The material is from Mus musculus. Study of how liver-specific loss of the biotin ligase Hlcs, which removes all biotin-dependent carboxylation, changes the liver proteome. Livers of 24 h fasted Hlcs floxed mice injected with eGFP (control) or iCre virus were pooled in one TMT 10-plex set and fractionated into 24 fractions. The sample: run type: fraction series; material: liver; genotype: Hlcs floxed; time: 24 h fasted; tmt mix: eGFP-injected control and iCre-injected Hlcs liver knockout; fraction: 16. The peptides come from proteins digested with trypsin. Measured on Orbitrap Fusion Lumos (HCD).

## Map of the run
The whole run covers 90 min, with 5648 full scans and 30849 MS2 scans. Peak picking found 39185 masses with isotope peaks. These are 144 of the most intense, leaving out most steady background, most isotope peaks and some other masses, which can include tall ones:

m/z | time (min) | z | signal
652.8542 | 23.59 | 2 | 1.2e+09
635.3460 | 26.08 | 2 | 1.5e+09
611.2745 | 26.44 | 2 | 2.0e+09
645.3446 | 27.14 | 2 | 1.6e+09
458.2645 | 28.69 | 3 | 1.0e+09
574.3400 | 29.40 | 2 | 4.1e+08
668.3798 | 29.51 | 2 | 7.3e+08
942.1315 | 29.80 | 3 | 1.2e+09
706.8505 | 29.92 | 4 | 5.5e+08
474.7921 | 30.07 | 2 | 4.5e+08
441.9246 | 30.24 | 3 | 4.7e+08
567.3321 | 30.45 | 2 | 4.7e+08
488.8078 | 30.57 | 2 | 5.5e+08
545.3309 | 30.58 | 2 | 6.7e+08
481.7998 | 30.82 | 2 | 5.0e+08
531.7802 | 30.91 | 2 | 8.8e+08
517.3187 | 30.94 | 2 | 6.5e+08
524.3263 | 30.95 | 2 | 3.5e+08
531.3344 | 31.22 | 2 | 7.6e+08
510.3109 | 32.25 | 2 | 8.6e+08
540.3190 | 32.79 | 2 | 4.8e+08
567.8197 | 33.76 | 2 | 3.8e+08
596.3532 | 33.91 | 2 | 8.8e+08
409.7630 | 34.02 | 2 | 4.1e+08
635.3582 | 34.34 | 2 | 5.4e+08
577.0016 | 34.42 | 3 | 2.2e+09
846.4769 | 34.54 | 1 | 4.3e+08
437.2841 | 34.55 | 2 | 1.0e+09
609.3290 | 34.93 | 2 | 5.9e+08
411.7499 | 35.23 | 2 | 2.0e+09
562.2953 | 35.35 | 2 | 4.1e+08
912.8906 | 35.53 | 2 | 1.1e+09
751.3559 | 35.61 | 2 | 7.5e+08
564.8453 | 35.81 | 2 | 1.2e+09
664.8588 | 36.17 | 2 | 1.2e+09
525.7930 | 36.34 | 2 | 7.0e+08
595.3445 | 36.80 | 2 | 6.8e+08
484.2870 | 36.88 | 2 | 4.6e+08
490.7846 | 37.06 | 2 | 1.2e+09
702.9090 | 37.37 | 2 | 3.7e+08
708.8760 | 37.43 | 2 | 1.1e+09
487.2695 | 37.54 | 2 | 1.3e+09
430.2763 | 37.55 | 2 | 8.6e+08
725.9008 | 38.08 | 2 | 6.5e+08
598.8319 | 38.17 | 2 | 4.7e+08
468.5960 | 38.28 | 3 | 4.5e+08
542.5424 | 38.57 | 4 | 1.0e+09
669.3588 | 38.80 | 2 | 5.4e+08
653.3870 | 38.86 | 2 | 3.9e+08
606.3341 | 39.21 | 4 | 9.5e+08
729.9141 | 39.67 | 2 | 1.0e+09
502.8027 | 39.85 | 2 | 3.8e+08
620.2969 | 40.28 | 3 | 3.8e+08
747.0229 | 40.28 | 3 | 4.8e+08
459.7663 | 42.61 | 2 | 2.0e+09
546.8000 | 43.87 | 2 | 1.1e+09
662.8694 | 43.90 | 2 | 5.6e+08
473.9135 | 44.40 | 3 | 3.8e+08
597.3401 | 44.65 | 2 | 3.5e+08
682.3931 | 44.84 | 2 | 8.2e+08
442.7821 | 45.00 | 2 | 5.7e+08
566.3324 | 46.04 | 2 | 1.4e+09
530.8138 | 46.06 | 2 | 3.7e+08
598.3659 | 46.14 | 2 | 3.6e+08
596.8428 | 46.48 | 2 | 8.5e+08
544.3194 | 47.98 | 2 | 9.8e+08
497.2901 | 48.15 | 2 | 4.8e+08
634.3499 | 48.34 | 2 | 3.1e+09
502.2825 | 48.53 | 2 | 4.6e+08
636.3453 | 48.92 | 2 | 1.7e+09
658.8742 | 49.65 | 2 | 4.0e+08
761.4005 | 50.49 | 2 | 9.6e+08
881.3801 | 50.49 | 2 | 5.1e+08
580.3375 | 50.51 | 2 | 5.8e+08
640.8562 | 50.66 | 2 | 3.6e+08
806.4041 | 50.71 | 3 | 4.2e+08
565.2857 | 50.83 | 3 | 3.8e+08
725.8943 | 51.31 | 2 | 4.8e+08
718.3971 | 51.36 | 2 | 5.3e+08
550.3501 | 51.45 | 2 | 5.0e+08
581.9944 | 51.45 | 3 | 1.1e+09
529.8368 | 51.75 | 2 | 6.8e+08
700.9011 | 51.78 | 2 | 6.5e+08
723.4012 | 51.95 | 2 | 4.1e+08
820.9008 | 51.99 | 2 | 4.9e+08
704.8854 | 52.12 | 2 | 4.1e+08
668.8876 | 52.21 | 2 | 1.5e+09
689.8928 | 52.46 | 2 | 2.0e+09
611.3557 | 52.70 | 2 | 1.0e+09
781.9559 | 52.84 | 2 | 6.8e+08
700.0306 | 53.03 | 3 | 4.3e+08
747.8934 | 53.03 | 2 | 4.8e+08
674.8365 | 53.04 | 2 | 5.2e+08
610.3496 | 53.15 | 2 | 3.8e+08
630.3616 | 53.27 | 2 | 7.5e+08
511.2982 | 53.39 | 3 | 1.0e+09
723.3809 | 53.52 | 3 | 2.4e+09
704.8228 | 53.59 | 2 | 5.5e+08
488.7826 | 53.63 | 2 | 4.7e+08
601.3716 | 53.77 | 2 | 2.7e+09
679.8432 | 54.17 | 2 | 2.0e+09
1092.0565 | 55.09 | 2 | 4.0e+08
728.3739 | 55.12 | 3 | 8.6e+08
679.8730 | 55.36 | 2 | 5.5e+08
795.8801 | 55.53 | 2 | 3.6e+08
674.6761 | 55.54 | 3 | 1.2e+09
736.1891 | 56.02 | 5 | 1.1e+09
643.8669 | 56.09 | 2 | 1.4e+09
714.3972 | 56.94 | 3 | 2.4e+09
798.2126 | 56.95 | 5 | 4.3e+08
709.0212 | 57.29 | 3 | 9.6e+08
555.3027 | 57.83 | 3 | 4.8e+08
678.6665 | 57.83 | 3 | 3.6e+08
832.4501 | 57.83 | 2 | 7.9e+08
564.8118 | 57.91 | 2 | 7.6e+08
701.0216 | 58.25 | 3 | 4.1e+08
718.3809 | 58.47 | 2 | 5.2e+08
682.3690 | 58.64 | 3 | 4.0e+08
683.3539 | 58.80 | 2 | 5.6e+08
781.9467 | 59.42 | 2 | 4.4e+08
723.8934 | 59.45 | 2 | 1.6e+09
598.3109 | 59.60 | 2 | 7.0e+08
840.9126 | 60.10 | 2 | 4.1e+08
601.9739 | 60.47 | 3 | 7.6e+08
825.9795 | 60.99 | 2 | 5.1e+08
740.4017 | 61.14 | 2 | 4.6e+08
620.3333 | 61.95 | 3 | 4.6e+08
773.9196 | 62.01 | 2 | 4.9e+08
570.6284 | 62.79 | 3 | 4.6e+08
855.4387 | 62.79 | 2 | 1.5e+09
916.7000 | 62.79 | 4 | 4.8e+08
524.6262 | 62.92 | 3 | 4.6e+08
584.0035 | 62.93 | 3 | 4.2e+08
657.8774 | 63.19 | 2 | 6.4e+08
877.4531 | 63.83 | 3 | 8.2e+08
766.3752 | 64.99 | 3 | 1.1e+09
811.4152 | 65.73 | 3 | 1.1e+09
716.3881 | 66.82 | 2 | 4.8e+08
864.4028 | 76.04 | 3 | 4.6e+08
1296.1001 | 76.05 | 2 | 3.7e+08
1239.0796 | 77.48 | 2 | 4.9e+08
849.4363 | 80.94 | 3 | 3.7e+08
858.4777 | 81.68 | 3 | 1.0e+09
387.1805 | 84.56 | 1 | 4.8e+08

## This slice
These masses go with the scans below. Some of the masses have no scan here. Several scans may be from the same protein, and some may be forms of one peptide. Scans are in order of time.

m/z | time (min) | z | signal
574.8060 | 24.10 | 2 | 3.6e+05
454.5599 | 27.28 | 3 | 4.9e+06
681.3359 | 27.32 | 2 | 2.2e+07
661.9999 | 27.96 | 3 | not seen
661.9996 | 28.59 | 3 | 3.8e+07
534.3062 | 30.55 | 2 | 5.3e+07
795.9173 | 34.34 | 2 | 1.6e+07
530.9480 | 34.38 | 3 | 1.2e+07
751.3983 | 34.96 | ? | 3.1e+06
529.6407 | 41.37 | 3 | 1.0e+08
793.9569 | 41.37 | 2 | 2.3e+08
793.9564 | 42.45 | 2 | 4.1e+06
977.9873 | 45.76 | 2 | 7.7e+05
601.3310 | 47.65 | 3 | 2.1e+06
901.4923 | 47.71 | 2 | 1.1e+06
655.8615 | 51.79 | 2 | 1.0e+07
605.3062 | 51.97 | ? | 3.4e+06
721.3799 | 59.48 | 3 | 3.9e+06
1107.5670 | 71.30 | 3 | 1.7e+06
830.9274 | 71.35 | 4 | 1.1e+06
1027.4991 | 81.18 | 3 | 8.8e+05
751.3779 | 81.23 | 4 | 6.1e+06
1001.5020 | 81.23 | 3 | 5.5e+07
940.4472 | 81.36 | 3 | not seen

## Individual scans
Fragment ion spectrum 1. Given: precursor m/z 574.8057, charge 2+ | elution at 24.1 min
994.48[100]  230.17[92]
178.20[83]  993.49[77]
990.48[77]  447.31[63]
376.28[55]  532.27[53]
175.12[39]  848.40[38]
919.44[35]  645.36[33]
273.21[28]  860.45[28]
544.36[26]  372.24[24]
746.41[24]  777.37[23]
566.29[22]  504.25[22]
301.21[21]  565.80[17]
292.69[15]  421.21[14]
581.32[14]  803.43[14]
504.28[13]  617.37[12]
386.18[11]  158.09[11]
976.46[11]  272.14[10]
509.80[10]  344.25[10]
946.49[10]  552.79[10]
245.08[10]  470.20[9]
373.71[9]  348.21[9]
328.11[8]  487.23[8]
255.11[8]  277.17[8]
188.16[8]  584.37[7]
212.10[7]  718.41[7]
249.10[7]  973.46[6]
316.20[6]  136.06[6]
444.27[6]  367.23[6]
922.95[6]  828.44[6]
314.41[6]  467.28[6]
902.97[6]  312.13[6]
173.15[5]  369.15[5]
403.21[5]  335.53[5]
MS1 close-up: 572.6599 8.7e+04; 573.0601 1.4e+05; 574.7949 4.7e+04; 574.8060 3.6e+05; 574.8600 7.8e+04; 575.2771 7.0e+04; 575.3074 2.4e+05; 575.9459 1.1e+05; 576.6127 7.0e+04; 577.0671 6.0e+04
Assignment: [+229.1629]-AAC[+57.0215]ITGGNR
Posterior probability: 99%
Assigned peaks: 175.12 (y1 +R); 403.21 (y4 +GGN); 504.25 (y5 +T); 777.37 (y7 +C[+57.0215]I); 848.40 (y8 +A); 301.21 (b1 +[+229.1629]-A); 372.24 (b2 +A); 532.27 (b3 +C[+57.0215]); 645.36 (b4 +I); 746.41 (b5 +T); 803.43 (b6 +G); 860.45 (b7 +G); 158.09 (y1-NH3); 272.14 (y2-NH3); 386.18 (y4-NH3); 487.23 (y5-NH3); 273.21 (a1); 344.25 (a2); 504.28 (a3); 617.37 (a4); 718.41 (a5); 565.80 (parent-H2O 2+); 566.29 (parent-NH3 2+); 230.17 (whole tag)

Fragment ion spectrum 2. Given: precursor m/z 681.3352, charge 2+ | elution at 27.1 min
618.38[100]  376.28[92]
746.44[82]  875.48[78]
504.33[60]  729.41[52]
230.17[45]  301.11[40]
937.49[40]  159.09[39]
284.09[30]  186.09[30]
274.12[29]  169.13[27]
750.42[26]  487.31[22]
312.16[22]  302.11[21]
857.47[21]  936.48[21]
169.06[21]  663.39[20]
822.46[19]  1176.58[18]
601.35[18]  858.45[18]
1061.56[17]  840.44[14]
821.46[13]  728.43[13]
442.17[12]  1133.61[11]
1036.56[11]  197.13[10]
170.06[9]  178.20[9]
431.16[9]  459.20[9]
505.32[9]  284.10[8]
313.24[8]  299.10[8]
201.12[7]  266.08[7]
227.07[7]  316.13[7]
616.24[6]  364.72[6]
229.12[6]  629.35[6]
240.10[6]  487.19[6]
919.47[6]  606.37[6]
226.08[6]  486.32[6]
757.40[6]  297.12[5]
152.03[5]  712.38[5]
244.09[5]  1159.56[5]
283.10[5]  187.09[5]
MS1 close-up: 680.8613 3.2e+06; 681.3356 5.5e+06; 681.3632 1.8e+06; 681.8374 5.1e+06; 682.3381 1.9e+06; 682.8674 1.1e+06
Assignment: GQDWEQNQK[+229.1629]
Posterior probability: 99%
Assigned peaks: 376.28 (y1 +K[+229.1629]); 504.33 (y2 +Q); 618.38 (y3 +N); 746.44 (y4 +Q); 875.48 (y5 +E); 1061.56 (y6 +W); 1176.58 (y7 +D); 186.09 (b2 +GQ); 301.11 (b3 +D); 487.19 (b4 +W); 616.24 (b5 +E); 486.32 (y2-H2O); 487.31 (y2-NH3); 601.35 (y3-NH3); 728.43 (y4-H2O); 729.41 (y4-NH3); 857.47 (y5-H2O); 858.45 (y5-NH3); 1159.56 (y7-NH3); 169.06 (b2-NH3); 283.10 (b3-H2O); 284.09 (b3-NH3); 459.20 (a4); 244.09 (internal QD); 274.12 (internal DW-CO); 302.11 (internal DW); 316.13 (internal WE); 431.16 (internal DWE); 159.09 (imm. W); 230.17 (whole tag)

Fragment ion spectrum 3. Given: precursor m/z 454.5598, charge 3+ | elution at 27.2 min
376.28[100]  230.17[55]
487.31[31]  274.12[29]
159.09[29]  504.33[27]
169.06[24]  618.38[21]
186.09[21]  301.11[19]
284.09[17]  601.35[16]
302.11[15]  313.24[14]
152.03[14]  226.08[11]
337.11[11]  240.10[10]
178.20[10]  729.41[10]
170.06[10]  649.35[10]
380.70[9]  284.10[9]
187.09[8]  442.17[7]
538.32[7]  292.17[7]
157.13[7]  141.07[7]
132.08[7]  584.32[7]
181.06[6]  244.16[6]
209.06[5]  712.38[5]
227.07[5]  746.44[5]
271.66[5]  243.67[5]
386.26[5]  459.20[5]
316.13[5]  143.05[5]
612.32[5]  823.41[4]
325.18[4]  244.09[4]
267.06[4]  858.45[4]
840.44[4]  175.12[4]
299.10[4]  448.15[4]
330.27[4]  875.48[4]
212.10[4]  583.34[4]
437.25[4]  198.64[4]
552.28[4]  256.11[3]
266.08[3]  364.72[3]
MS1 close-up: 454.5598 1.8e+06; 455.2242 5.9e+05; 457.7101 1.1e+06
Same neutral mass as scan 2, at another charge and at about the same time. The peaks in common include that scan's b2, b3, y1, y2, y3, y4 and y5.
Assignment: GQDWEQNQK[+229.1629]
Posterior probability: 99%
Assigned peaks: 376.28 (y1 +K[+229.1629]); 504.33 (y2 +Q); 618.38 (y3 +N); 746.44 (y4 +Q); 875.48 (y5 +E); 186.09 (b2 +GQ); 301.11 (b3 +D); 487.31 (y2-NH3); 244.16 (y2-NH3 2+); 601.35 (y3-NH3); 729.41 (y4-NH3); 858.45 (y5-NH3); 169.06 (b2-NH3); 284.09 (b3-NH3); 244.09 (internal QD); 274.12 (internal DW-CO); 302.11 (internal DW); 316.13 (internal WE); 159.09 (imm. W); 230.17 (whole tag)

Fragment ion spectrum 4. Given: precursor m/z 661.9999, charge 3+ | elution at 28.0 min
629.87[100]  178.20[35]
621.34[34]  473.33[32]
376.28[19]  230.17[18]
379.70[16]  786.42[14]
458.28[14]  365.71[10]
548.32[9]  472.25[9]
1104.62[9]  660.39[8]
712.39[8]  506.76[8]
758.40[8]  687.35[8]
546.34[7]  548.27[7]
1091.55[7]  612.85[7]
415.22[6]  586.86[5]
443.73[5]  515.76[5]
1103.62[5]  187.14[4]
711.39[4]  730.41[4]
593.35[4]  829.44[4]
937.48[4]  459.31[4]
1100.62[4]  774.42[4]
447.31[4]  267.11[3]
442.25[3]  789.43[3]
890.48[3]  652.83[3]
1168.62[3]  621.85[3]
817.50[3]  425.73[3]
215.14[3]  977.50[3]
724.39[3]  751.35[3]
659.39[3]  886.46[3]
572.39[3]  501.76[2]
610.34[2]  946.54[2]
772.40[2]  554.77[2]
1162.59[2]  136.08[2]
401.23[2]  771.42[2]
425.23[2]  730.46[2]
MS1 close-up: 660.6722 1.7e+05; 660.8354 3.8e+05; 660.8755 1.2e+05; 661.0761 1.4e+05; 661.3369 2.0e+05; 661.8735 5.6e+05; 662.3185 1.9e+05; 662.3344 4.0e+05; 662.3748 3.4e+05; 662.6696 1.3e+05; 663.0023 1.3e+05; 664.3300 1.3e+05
Assignment: [+229.1629]-VEYHAGGSTQ[+0.9840]NSM[+15.9949]K[+229.1629]
Posterior probability: 70%
Close rivals: [+229.1629]-VEYHAGGSTQN[+0.9840]SM[+15.9949]K[+229.1629] (prob. 25%)
Assigned peaks for the first candidate: 376.28 (y1 +K[+229.1629]); 610.34 (y3 +SM[+15.9949]); 724.39 (y4 +N); 458.28 (b2 +[+229.1629]-VE); 621.34 (b3 +Y); 758.40 (b4 +H); 379.70 (b4 2+); 829.44 (b5 +A); 415.22 (b5 2+); 886.46 (b6 +G); 443.73 (b6 2+); 472.25 (b7 2+ +G); 515.76 (b8 2+ +S); 459.31 (y2-CH4SO); 546.34 (y3-CH4SO); 660.39 (y4-CH4SO); 789.43 (y5-CH4SO); 890.48 (y6-CH4SO); 977.50 (y7-CH4SO); 1091.55 (y9-CH4SO); 1162.59 (y10-CH4SO); 506.76 (b8-H2O 2+); 593.35 (a3); 730.41 (a4); 136.08 (imm. Y); 230.17 (whole tag)

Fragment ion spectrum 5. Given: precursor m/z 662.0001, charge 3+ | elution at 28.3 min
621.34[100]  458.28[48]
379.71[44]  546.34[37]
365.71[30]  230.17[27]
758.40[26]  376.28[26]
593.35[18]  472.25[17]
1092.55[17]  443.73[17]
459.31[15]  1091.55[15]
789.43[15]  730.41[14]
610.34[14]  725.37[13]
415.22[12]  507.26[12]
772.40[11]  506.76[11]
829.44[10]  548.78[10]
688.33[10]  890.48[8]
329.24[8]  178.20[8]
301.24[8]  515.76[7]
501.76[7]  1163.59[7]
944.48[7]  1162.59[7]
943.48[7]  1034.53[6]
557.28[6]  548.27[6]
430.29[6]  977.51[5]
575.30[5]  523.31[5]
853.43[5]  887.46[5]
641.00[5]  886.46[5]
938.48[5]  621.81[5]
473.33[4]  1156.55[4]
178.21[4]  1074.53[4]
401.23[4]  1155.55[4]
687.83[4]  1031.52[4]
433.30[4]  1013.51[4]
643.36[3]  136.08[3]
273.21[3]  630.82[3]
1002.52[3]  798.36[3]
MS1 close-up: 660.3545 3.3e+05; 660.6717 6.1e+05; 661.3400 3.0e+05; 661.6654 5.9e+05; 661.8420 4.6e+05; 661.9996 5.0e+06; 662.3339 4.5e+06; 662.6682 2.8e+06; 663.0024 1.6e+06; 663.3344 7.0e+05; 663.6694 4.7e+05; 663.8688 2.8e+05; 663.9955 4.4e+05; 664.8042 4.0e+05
Assignment: [+229.1629]-VEYHAGGSTQN[+0.9840]SM[+15.9949]K[+229.1629]
Posterior probability: 99%
Assigned peaks: 376.28 (y1 +K[+229.1629]); 523.31 (y2 +M[+15.9949]); 610.34 (y3 +S); 725.37 (y4 +N[+0.9840]); 853.43 (y5 +Q); 1155.55 (y9); 329.24 (b1 +[+229.1629]-V); 458.28 (b2 +E); 621.34 (b3 +Y); 758.40 (b4 +H); 379.71 (b4 2+); 829.44 (b5 +A); 415.22 (b5 2+); 886.46 (b6 +G); 443.73 (b6 2+); 943.48 (b7 +G); 472.25 (b7 2+); 515.76 (b8 2+ +S); 687.83 (b11 2+ +TQN[+0.9840]); 459.31 (y2-CH4SO); 546.34 (y3-CH4SO); 789.43 (y5-CH4SO); 890.48 (y6-CH4SO); 977.51 (y7-CH4SO); 1034.53 (y8-CH4SO); 1091.55 (y9-CH4SO); 1162.59 (y10-CH4SO); 506.76 (b8-H2O 2+); 557.28 (b9-H2O 2+); 301.24 (a1); 430.29 (a2); 593.35 (a3); 730.41 (a4); 136.08 (imm. Y); 230.17 (whole tag); 507.26 (b8-H2O 2+ 13C); 887.46 (b6 13C); 944.48 (b7 13C); 1092.55 (y9-CH4SO 13C); 1156.55 (y9 13C); 1163.59 (y10-CH4SO 13C)

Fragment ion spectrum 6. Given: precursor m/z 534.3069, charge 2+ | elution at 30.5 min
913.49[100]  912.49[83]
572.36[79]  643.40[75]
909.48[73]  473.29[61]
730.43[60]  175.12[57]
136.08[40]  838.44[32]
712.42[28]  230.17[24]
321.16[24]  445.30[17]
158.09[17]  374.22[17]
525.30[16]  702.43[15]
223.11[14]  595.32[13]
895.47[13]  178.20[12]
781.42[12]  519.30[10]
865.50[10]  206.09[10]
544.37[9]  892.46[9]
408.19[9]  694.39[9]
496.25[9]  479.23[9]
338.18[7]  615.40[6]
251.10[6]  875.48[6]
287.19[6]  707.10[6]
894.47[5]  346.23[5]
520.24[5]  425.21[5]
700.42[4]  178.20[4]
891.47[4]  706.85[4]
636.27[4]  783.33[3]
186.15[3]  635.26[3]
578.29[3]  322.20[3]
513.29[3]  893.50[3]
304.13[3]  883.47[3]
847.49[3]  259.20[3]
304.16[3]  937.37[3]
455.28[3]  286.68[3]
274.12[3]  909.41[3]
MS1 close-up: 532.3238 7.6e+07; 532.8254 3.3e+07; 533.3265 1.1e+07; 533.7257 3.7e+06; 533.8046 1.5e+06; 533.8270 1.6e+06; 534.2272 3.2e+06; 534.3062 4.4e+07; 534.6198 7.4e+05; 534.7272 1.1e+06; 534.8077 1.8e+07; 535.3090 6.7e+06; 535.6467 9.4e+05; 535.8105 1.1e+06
Assignment: [+229.1629]-GSVVASYR
Posterior probability: 99%
Assigned peaks: 175.12 (y1 +R); 338.18 (y2 +Y); 425.21 (y3 +S); 496.25 (y4 +A); 595.32 (y5 +V); 694.39 (y6 +V); 781.42 (y7 +S); 287.19 (b1 +[+229.1629]-G); 374.22 (b2 +S); 473.29 (b3 +V); 572.36 (b4 +V); 643.40 (b5 +A); 730.43 (b6 +S); 893.50 (b7 +Y); 158.09 (y1-NH3); 321.16 (y2-NH3); 408.19 (y3-NH3); 479.23 (y4-NH3); 578.29 (y5-NH3); 455.28 (b3-H2O); 712.42 (b6-H2O); 875.48 (b7-H2O); 259.20 (a1); 346.23 (a2); 445.30 (a3); 544.37 (a4); 615.40 (a5); 702.43 (a6); 865.50 (a7); 525.30 (parent-H2O 2+); 223.11 (internal SY-CO); 251.10 (internal SY); 136.08 (imm. Y); 230.17 (whole tag)

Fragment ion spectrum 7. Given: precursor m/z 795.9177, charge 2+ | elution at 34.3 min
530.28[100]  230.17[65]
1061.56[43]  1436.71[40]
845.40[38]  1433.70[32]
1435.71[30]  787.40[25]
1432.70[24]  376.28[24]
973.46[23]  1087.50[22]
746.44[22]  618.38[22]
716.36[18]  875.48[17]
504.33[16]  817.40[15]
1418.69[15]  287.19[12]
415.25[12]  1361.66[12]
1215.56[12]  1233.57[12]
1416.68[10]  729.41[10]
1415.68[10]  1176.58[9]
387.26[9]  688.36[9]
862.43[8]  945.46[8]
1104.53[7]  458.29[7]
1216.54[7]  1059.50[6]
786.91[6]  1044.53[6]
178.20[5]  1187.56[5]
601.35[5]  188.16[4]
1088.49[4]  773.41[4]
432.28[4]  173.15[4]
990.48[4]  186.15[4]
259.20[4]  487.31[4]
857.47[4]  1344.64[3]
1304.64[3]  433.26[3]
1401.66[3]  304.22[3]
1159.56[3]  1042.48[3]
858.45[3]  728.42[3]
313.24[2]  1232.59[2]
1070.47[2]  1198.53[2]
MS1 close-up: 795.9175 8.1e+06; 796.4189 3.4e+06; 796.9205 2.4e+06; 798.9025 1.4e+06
Against scan 3, this peptide measures about 229.16 Da heavier. Recurring here: scan 3's y1, y2, y3, y4 and y5. Shifted by that mass: scan 3's b2 to 415.25, b3 to 530.28.
Assignment: [+229.1629]-GQDWEQNQK[+229.1629]
Posterior probability: 99%
Assigned peaks: 376.28 (y1 +K[+229.1629]); 504.33 (y2 +Q); 618.38 (y3 +N); 746.44 (y4 +Q); 875.48 (y5 +E); 1061.56 (y6 +W); 1176.58 (y7 +D); 1304.64 (y8 +Q); 287.19 (b1 +[+229.1629]-G); 415.25 (b2 +Q); 530.28 (b3 +D); 716.36 (b4 +W); 845.40 (b5 +E); 973.46 (b6 +Q); 1087.50 (b7 +N); 1215.56 (b8 +Q); 487.31 (y2-NH3); 601.35 (y3-NH3); 728.42 (y4-H2O); 729.41 (y4-NH3); 857.47 (y5-H2O); 858.45 (y5-NH3); 1044.53 (y6-NH3); 1159.56 (y7-NH3); 1070.47 (b7-NH3); 1198.53 (b8-NH3); 259.20 (a1); 387.26 (a2); 688.36 (a4); 817.40 (a5); 945.46 (a6); 1059.50 (a7); 1187.56 (a8); 786.91 (parent-H2O 2+); 787.40 (parent-NH3 2+); 230.17 (whole tag)

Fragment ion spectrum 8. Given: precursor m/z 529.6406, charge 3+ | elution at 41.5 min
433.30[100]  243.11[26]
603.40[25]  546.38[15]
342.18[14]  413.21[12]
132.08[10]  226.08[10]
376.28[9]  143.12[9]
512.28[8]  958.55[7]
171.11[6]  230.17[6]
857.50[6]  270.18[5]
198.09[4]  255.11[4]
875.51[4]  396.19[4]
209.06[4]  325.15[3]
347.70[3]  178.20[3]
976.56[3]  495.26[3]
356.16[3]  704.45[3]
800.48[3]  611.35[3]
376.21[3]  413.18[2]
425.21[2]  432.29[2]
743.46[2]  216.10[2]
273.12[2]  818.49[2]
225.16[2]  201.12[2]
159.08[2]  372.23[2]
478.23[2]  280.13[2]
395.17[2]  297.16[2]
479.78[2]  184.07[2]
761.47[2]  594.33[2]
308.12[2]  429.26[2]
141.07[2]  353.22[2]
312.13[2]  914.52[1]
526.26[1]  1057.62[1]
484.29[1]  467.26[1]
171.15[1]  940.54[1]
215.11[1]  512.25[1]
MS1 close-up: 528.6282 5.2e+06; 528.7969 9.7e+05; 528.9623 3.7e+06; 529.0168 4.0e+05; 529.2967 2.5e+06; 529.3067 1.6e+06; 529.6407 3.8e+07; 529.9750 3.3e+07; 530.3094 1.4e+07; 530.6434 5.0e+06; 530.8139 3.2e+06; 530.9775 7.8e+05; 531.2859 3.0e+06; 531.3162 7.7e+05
Assignment: NQVAVVTGGGTGIGK[+229.1629]
Posterior probability: 99%
Assigned peaks: 376.28 (y1 +K[+229.1629]); 433.30 (y2 +G); 546.38 (y3 +I); 603.40 (y4 +G); 704.45 (y5 +T); 761.47 (y6 +G); 818.49 (y7 +G); 875.51 (y8 +G); 976.56 (y9 +T); 243.11 (b2 +NQ); 342.18 (b3 +V); 413.21 (b4 +A); 512.28 (b5 +V); 611.35 (b6 +V); 743.46 (y6-H2O); 372.23 (y6-H2O 2+); 800.48 (y7-H2O); 857.50 (y8-H2O); 429.26 (y8-H2O 2+); 958.55 (y9-H2O); 479.78 (y9-H2O 2+); 1057.62 (y10-H2O); 226.08 (b2-NH3); 325.15 (b3-NH3); 396.19 (b4-NH3); 495.26 (b5-NH3); 594.33 (b6-NH3); 215.11 (a2); 484.29 (a5); 141.07 (internal TG-H2O); 143.12 (internal VA-CO); 159.08 (internal TG); 171.11 (internal VA); 198.09 (internal TGG-H2O); 201.12 (internal VT); 216.10 (internal TGG); 270.18 (internal VAV); 273.12 (internal TGGG); 230.17 (whole tag)

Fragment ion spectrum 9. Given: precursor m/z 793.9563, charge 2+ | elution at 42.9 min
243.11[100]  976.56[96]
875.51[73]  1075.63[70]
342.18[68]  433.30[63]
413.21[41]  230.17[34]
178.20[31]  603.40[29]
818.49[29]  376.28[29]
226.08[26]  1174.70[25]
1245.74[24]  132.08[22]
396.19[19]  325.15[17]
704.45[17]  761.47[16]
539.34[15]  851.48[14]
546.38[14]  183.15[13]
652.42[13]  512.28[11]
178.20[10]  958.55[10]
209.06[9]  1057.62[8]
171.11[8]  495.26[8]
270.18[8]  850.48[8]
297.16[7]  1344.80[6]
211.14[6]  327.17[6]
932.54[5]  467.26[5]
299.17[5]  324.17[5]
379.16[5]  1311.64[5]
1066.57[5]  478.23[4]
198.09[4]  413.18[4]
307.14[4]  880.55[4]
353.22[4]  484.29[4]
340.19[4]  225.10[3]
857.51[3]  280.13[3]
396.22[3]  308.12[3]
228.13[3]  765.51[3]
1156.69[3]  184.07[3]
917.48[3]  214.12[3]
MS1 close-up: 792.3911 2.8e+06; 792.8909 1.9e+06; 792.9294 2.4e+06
Same neutral mass as scan 8, at another charge. Shared peaks include that scan's y2, y3, y4, y5, y6, y7, y8 and y9.
Assignment: NQVAVVTGGGTGIGK[+229.1629]
Posterior probability: 99%
Assigned peaks: 376.28 (y1 +K[+229.1629]); 433.30 (y2 +G); 546.38 (y3 +I); 603.40 (y4 +G); 704.45 (y5 +T); 761.47 (y6 +G); 818.49 (y7 +G); 875.51 (y8 +G); 976.56 (y9 +T); 1075.63 (y10 +V); 1174.70 (y11 +V); 1245.74 (y12 +A); 1344.80 (y13 +V); 243.11 (b2 +NQ); 342.18 (b3 +V); 413.21 (b4 +A); 512.28 (b5 +V); 857.51 (y8-H2O); 958.55 (y9-H2O); 1057.62 (y10-H2O); 1156.69 (y11-H2O); 225.10 (b2-H2O); 226.08 (b2-NH3); 324.17 (b3-H2O); 325.15 (b3-NH3); 396.19 (b4-NH3); 495.26 (b5-NH3); 484.29 (a5); 171.11 (internal VA); 228.13 (internal QV); 270.18 (internal VAV); 299.17 (internal QVA); 230.17 (whole tag)

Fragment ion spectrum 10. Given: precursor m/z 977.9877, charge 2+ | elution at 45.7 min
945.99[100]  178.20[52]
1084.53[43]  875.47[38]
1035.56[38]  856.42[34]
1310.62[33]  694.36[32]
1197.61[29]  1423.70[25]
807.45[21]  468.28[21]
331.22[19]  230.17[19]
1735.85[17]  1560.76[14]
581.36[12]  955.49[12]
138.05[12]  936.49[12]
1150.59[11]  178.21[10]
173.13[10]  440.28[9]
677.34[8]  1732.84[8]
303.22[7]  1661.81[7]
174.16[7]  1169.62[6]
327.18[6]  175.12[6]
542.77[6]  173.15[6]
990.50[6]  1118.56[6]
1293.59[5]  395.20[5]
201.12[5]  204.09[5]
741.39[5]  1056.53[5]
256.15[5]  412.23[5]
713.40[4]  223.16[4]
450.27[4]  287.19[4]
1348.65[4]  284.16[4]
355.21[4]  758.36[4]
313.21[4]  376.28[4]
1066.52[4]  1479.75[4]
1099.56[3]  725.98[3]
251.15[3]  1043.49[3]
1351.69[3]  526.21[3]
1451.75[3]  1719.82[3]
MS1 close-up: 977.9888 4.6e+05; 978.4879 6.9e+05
Assignment: [+229.1629]-THLC[+57.0215]DVEIPGQGPM[+15.9949]R
Posterior probability: 99%
Assigned peaks: 175.12 (y1 +R); 758.36 (y7); 1099.56 (y10 +VEI); 331.22 (b1 +[+229.1629]-T); 468.28 (b2 +H); 581.36 (b3 +L); 741.39 (b4 +C[+57.0215]); 856.42 (b5 +D); 955.49 (b6 +V); 1084.53 (b7 +E); 542.77 (b7 2+); 1197.61 (b8 +I); 1351.69 (b10 +PG); 1479.75 (b11 +Q); 355.21 (y3-CH4SO); 412.23 (y4-CH4SO); 694.36 (y7-CH4SO); 807.45 (y8-CH4SO); 936.49 (y9-CH4SO); 1035.56 (y10-CH4SO); 1150.59 (y11-CH4SO); 1310.62 (y12-CH4SO); 1423.70 (y13-CH4SO); 1560.76 (y14-CH4SO); 450.27 (b2-H2O); 1066.52 (b7-H2O); 303.22 (a1); 440.28 (a2); 713.40 (a4); 1056.53 (a7); 1169.62 (a8); 1451.75 (a11); 945.99 (parent-CH4SO 2+); 526.21 (internal HLC[+57.0215]D); 230.17 (whole tag)

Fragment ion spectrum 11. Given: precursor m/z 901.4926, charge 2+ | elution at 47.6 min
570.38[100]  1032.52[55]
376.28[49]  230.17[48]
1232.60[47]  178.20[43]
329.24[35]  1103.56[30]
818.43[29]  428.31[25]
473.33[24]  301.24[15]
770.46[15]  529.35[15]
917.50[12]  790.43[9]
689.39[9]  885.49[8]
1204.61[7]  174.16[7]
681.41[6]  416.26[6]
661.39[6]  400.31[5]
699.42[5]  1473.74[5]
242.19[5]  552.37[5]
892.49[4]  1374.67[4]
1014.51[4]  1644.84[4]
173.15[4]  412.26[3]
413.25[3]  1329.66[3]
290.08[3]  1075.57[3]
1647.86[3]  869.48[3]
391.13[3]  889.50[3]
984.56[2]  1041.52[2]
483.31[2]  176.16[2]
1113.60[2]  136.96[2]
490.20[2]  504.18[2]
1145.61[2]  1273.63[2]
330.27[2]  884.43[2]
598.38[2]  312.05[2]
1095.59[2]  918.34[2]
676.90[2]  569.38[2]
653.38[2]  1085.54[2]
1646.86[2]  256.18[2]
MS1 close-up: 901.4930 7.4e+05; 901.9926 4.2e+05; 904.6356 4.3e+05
Assignment: [+229.1629]-VVTC[+57.0215]EVDAEPPK[+229.1629]
Posterior probability: 99%
Assigned peaks: 376.28 (y1 +K[+229.1629]); 473.33 (y2 +P); 570.38 (y3 +P); 699.42 (y4 +E); 770.46 (y5 +A); 885.49 (y6 +D); 984.56 (y7 +V); 1113.60 (y8 +E); 1273.63 (y9 +C[+57.0215]); 1374.67 (y10 +T); 1473.74 (y11 +V); 329.24 (b1 +[+229.1629]-V); 428.31 (b2 +V); 529.35 (b3 +T); 689.39 (b4 +C[+57.0215]); 818.43 (b5 +E); 917.50 (b6 +V); 1032.52 (b7 +D); 1103.56 (b8 +A); 1232.60 (b9 +E); 1329.66 (b10 +P); 552.37 (y3-H2O); 681.41 (y4-H2O); 1095.59 (y8-H2O); 1014.51 (b7-H2O); 1085.54 (b8-H2O); 301.24 (a1); 400.31 (a2); 661.39 (a4); 790.43 (a5); 889.50 (a6); 1075.57 (a8); 1204.61 (a9); 892.49 (parent-H2O 2+); 290.08 (internal C[+57.0215]E); 391.13 (internal TC[+57.0215]E); 490.20 (internal VTC[+57.0215]E); 504.18 (internal C[+57.0215]EVD); 230.17 (whole tag)

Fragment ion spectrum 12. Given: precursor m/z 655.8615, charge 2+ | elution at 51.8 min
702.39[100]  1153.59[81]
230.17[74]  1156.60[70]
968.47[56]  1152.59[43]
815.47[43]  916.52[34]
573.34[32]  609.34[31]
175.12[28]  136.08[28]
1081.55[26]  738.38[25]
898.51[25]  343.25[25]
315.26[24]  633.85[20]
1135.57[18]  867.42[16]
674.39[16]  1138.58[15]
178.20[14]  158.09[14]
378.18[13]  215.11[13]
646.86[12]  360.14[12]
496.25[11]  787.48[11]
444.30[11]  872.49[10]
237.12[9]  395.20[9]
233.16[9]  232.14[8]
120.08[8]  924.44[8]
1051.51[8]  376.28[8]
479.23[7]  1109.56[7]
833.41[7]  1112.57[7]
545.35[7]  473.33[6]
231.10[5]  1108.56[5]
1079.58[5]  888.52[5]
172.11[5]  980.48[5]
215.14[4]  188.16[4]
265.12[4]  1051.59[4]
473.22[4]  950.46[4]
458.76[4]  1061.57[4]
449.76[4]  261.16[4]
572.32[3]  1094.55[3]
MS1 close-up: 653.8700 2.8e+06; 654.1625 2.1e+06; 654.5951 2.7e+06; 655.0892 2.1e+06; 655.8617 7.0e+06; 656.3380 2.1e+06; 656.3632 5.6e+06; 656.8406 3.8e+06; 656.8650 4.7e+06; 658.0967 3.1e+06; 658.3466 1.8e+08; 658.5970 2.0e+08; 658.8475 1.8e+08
Assignment: [+229.1629]-LTEEITYGR
Posterior probability: 99%
Assigned peaks: 175.12 (y1 +R); 232.14 (y2 +G); 395.20 (y3 +Y); 496.25 (y4 +T); 609.34 (y5 +I); 738.38 (y6 +E); 867.42 (y7 +E); 968.47 (y8 +T); 343.25 (b1 +[+229.1629]-L); 444.30 (b2 +T); 573.34 (b3 +E); 702.39 (b4 +E); 815.47 (b5 +I); 916.52 (b6 +T); 1079.58 (b7 +Y); 158.09 (y1-NH3); 215.11 (y2-NH3); 378.18 (y3-NH3); 479.23 (y4-NH3); 950.46 (y8-H2O); 898.51 (b6-H2O); 1061.57 (b7-H2O); 315.26 (a1); 545.35 (a3); 674.39 (a4); 787.48 (a5); 888.52 (a6); 1051.59 (a7); 646.86 (parent-H2O 2+); 215.14 (internal IT); 231.10 (internal TE); 237.12 (internal TY-CO); 265.12 (internal TY); 360.14 (internal TEE); 473.22 (internal TEEI); 136.08 (imm. Y); 230.17 (whole tag)

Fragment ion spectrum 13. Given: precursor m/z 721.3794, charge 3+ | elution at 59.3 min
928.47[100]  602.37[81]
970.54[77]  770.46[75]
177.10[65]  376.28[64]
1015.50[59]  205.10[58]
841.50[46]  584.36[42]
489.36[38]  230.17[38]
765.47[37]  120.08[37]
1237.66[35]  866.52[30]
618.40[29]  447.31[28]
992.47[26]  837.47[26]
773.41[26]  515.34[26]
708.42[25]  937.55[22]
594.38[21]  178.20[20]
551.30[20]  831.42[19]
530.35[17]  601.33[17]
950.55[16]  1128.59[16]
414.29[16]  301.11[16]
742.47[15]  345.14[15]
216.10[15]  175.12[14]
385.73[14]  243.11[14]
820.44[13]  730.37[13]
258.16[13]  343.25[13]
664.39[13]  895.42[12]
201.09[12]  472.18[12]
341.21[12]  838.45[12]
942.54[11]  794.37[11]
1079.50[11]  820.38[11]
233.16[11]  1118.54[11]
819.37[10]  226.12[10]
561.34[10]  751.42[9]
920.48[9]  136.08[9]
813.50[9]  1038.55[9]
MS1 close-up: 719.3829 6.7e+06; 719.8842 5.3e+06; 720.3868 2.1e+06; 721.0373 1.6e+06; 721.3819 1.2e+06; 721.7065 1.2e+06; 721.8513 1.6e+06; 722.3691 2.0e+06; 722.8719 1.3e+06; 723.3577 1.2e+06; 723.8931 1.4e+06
Assignment: [+229.1629]-IATSPAAELSPTELTEM[+15.9949]R
Posterior probability: 99%
Assigned peaks: 175.12 (y1 +R); 794.37 (y6); 895.42 (y7 +T); 992.47 (y8 +P); 1079.50 (y9 +S); 343.25 (b1 +[+229.1629]-I); 414.29 (b2 +A); 515.34 (b3 +T); 602.37 (b4 +S); 770.46 (b6 +PA); 841.50 (b7 +A); 970.54 (b8 +E); 258.16 (y2-CH4SO); 601.33 (y5-CH4SO); 730.37 (y6-CH4SO); 831.42 (y7-CH4SO); 928.47 (y8-CH4SO); 1015.50 (y9-CH4SO); 1128.59 (y10-CH4SO); 584.36 (b4-H2O); 742.47 (a6); 813.50 (a7); 942.54 (a8); 230.17 (whole tag)

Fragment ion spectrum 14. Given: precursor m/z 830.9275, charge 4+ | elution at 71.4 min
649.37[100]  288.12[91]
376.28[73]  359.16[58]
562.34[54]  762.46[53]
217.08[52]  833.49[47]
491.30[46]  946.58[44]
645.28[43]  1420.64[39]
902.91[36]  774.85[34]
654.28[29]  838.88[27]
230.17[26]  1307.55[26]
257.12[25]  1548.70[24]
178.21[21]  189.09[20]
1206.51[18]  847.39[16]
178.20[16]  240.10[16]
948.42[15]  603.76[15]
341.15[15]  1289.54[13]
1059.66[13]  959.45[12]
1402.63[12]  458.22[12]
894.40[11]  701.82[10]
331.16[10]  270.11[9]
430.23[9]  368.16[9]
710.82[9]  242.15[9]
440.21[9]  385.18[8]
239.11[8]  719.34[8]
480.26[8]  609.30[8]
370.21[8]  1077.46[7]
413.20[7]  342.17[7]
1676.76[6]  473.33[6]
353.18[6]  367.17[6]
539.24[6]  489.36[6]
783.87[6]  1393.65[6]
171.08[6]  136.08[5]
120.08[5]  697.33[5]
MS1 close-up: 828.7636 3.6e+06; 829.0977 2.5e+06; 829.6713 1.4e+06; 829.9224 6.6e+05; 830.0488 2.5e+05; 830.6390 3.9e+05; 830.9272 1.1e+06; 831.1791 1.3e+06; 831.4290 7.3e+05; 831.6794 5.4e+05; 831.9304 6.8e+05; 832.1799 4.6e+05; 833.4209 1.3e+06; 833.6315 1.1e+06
Assignment: SEAAVPPWVESHDEETIQQQILALSADK[+229.1629]
Posterior probability: 90%
Assigned peaks: 376.28 (y1 +K[+229.1629]); 491.30 (y2 +D); 562.34 (y3 +A); 649.37 (y4 +S); 762.46 (y5 +L); 833.49 (y6 +A); 946.58 (y7 +L); 1059.66 (y8 +I); 217.08 (b2 +SE); 288.12 (b3 +A); 359.16 (b4 +A); 458.22 (b5 +V); 270.11 (b3-H2O); 341.15 (b4-H2O); 440.21 (b5-H2O); 189.09 (a2); 331.16 (a4); 430.23 (a5); 242.15 (internal IQ); 257.12 (internal QQ); 370.21 (internal IQQ); 385.18 (internal QQQ); 480.26 (internal VPPW); 609.30 (internal PPWVE); 230.17 (whole tag)

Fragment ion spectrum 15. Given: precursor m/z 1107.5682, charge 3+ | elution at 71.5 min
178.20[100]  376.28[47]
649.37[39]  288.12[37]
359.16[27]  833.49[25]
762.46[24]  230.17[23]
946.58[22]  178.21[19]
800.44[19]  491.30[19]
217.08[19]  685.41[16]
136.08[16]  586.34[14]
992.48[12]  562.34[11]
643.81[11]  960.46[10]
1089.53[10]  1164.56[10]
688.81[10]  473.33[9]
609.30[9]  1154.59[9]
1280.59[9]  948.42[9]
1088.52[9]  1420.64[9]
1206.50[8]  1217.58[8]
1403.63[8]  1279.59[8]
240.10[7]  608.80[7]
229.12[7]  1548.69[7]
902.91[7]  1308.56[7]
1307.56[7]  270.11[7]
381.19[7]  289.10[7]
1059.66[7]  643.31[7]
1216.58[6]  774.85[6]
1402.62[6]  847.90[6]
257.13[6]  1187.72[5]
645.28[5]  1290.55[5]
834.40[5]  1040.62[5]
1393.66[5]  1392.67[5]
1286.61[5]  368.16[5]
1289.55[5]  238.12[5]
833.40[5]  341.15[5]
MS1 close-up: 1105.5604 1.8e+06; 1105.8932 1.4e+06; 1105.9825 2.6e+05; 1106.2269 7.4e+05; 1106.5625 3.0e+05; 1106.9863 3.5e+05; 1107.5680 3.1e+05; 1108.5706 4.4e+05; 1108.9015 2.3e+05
Same neutral mass as scan 14, at another charge and at about the same time. Recurring here: scan 14's y1, y2, y3, y4, y5, y6, y7 and y8.
Assignment: SEAAVPPWVESHDEETIQQQILALSADK[+229.1629]
Posterior probability: 90%
Assigned peaks: 376.28 (y1 +K[+229.1629]); 491.30 (y2 +D); 562.34 (y3 +A); 649.37 (y4 +S); 762.46 (y5 +L); 833.49 (y6 +A); 946.58 (y7 +L); 1059.66 (y8 +I); 1187.72 (y9 +Q); 217.08 (b2 +SE); 288.12 (b3 +A); 359.16 (b4 +A); 270.11 (b3-H2O); 341.15 (b4-H2O); 381.19 (internal PPW); 609.30 (internal PPWVE); 230.17 (whole tag)

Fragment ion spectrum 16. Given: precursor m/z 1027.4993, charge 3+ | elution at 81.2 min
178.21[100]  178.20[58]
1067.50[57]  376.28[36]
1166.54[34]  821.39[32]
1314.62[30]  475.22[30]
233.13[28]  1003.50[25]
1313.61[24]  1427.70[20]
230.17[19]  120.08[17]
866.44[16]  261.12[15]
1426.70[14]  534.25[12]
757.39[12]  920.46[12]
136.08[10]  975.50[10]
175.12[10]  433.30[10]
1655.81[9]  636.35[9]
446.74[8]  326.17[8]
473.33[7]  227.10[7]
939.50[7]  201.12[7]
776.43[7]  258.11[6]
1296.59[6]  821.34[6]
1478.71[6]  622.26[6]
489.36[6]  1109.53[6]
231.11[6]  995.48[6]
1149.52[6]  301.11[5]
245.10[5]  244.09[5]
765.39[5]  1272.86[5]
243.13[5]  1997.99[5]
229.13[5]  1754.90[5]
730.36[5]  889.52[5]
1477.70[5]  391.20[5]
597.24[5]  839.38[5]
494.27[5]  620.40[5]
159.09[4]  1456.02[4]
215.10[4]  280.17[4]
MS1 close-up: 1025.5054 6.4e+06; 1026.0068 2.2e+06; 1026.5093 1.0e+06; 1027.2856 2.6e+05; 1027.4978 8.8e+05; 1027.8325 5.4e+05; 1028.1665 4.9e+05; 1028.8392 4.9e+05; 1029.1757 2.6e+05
Assignment: [+229.1629]-EALM[+31.9898]DVM[+15.9949]PYVDILFGNETEAATFAR
Posterior probability: 80%
Assigned peaks: 175.12 (y1 +R); 494.27 (y4 +TFA); 636.35 (y6 +AA); 765.39 (y7 +E); 866.44 (y8 +T); 995.48 (y9 +E); 1109.53 (y10 +N); 1166.54 (y11 +G); 1313.61 (y12 +F); 821.39 (b5); 920.46 (b6 +V); 1067.50 (b7 +M[+15.9949]); 229.13 (y2-NH3); 1149.52 (y11-NH3); 1296.59 (y12-NH3); 1003.50 (b7-CH4SO); 1477.70 (b11-CH4SO); 301.11 (internal GNE); 391.20 (internal AATF); 475.22 (internal PYVD); 120.08 (imm. F); 136.08 (imm. Y); 230.17 (whole tag); 1314.62 (y12 13C); 1478.71 (b11-CH4SO 13C)

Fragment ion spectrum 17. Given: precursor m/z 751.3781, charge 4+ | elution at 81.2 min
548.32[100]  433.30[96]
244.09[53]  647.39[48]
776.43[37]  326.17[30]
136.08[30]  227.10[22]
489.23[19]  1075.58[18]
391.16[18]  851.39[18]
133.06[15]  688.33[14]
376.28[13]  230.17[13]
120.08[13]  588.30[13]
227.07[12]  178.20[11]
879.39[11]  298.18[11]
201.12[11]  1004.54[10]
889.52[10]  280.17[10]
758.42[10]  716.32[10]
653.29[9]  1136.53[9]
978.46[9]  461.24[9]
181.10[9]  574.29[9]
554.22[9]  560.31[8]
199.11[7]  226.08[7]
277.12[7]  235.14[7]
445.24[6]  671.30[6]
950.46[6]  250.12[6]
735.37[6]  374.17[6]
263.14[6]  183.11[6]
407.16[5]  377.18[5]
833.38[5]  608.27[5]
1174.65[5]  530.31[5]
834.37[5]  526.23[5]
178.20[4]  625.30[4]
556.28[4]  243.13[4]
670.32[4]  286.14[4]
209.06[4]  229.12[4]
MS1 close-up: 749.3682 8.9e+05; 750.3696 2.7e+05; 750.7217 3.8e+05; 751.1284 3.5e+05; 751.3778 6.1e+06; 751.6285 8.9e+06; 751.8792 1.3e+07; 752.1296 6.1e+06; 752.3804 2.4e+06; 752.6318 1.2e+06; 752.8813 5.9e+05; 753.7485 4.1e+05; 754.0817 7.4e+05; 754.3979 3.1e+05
Assignment: DQFPEVYVPTVFENYVADIEVDGK[+229.1629]
Posterior probability: 99%
Assigned peaks: 376.28 (y1 +K[+229.1629]); 433.30 (y2 +G); 548.32 (y3 +D); 647.39 (y4 +V); 776.43 (y5 +E); 889.52 (y6 +I); 1004.54 (y7 +D); 1075.58 (y8 +A); 1174.65 (y9 +V); 244.09 (b2 +DQ); 391.16 (b3 +F); 716.32 (b6 +PEV); 879.39 (b7 +Y); 978.46 (b8 +V); 530.31 (y3-H2O); 758.42 (y5-H2O); 226.08 (b2-H2O); 227.07 (b2-NH3); 688.33 (a6); 851.39 (a7); 950.46 (a8); 181.10 (internal PT-H2O); 183.11 (internal TV-H2O); 199.11 (internal PT); 201.12 (internal TV); 227.10 (internal PE); 229.12 (internal EV); 235.14 (internal VY-CO); 243.13 (internal IE); 263.14 (internal VY); 277.12 (internal FE); 280.17 (internal VPT-H2O); 286.14 (internal VAD); 298.18 (internal VPT); 326.17 (internal PEV); 374.17 (internal FPE); 377.18 (internal NYV); 407.16 (internal ENY); 445.24 (internal PTVF); 461.24 (internal YVPT); 489.23 (internal PEVY); 554.22 (internal FENY); 574.29 (internal PTVFE); 588.30 (internal PEVYV); 120.08 (imm. F); 136.08 (imm. Y); 230.17 (whole tag)

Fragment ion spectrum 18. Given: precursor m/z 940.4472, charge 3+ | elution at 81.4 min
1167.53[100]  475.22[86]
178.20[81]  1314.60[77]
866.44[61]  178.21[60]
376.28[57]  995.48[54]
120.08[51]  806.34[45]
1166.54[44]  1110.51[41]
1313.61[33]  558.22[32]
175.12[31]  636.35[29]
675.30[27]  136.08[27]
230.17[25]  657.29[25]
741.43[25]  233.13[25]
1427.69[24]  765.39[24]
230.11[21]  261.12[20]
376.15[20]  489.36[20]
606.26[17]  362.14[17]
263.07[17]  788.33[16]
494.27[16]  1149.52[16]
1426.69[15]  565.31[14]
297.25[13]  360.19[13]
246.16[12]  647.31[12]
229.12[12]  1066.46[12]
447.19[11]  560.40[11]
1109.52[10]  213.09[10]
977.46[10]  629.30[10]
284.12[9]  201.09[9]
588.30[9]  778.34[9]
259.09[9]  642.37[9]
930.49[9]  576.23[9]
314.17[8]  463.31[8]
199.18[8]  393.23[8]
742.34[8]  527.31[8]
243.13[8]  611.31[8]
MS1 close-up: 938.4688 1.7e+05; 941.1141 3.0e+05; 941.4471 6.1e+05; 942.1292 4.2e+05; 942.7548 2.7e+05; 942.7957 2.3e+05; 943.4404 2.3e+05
Assignment: EALM[+15.9949]DVMPYVDILFGNETEAATFAR
Posterior probability: 99%
Assigned peaks: 175.12 (y1 +R); 246.16 (y2 +A); 393.23 (y3 +F); 494.27 (y4 +T); 565.31 (y5 +A); 636.35 (y6 +A); 765.39 (y7 +E); 866.44 (y8 +T); 995.48 (y9 +E); 1109.52 (y10 +N); 1166.54 (y11 +G); 1313.61 (y12 +F); 1426.69 (y13 +L); 201.09 (b2 +EA); 314.17 (b3 +L); 576.23 (b5 +M[+15.9949]D); 675.30 (b6 +V); 806.34 (b7 +M); 1066.46 (b9 +PY); 977.46 (y9-H2O); 1149.52 (y11-NH3); 558.22 (b5-H2O); 611.31 (b6-CH4SO); 657.29 (b6-H2O); 742.34 (b7-CH4SO); 788.33 (b7-H2O); 647.31 (a6); 778.34 (a7); 229.12 (internal DI); 233.13 (internal PY-CO); 261.12 (internal PY); 263.07 (internal M[+15.9949]D); 360.19 (internal PYV); 362.14 (internal M[+15.9949]DV); 376.15 (internal LM[+15.9949]D); 447.19 (internal ALM[+15.9949]D); 475.22 (internal LM[+15.9949]DV); 588.30 (internal PYVDI); 120.08 (imm. F); 136.08 (imm. Y); 1427.69 (y13 13C)

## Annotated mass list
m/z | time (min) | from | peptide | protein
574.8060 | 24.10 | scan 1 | [+229.1629]-AAC[+57.0215]ITGGNR | Adk
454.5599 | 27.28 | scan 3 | GQDWEQNQK[+229.1629] | Nit1
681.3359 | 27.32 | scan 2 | GQDWEQNQK[+229.1629] | Nit1
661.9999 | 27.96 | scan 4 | [+229.1629]-VEYHAGGSTQ[+0.9840]NSM[+15.9949]K[+229.1629] (site uncertain) | Adk
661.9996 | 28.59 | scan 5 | [+229.1629]-VEYHAGGSTQN[+0.9840]SM[+15.9949]K[+229.1629] | Adk
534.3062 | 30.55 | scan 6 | [+229.1629]-GSVVASYR | Nit1
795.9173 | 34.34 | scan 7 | [+229.1629]-GQDWEQNQK[+229.1629] | Nit1
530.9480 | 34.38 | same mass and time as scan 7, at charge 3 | [+229.1629]-GQDWEQNQK[+229.1629] | Nit1
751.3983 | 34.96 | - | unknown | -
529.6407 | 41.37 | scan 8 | NQVAVVTGGGTGIGK[+229.1629] | Pecr
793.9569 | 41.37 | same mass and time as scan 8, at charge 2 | NQVAVVTGGGTGIGK[+229.1629] | Pecr
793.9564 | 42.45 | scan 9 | NQVAVVTGGGTGIGK[+229.1629] | Pecr
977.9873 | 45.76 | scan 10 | [+229.1629]-THLC[+57.0215]DVEIPGQGPM[+15.9949]R | Nit1
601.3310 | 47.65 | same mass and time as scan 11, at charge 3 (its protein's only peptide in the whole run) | [+229.1629]-VVTC[+57.0215]EVDAEPPK[+229.1629] | Comtd1 (rests on one peptide)
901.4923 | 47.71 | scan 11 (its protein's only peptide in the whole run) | [+229.1629]-VVTC[+57.0215]EVDAEPPK[+229.1629] | Comtd1 (rests on one peptide)
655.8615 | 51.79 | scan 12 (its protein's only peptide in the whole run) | [+229.1629]-LTEEITYGR | Ugt3a2 (rests on one peptide)
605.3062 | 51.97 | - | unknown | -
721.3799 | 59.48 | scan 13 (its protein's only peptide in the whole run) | [+229.1629]-IATSPAAELSPTELTEM[+15.9949]R | Mrpl39 (rests on one peptide)
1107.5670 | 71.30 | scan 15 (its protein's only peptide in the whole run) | SEAAVPPWVESHDEETIQQQILALSADK[+229.1629] | Syap1 (rests on one peptide)
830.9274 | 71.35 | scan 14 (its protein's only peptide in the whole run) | SEAAVPPWVESHDEETIQQQILALSADK[+229.1629] | Syap1 (rests on one peptide)
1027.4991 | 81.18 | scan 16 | [+229.1629]-EALM[+31.9898]DVM[+15.9949]PYVDILFGNETEAATFAR (uncertain) | Adk, if the peptide is right
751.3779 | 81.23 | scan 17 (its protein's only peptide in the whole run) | DQFPEVYVPTVFENYVADIEVDGK[+229.1629] | Rhoa (rests on one peptide)
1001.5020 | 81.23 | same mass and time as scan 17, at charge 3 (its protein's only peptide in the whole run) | DQFPEVYVPTVFENYVADIEVDGK[+229.1629] | Rhoa (rests on one peptide)
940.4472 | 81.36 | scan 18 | EALM[+15.9949]DVMPYVDILFGNETEAATFAR | Adk

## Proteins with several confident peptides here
- Scans 1, 4, 5 and 18: 3 peptides of Adenosine kinase (Adk, P55264). These scans cover residues 74-87, 140-148 and 224-248 of its 361 residues. Scan 16 may belong here too.
- Scans 2, 3, 6, 7 and 10: 3 peptides of Deaminated glutathione amidase (Nit1, Q8VDK1). These scans cover residues 129-137, 149-156 and 158-172 of its 323 residues.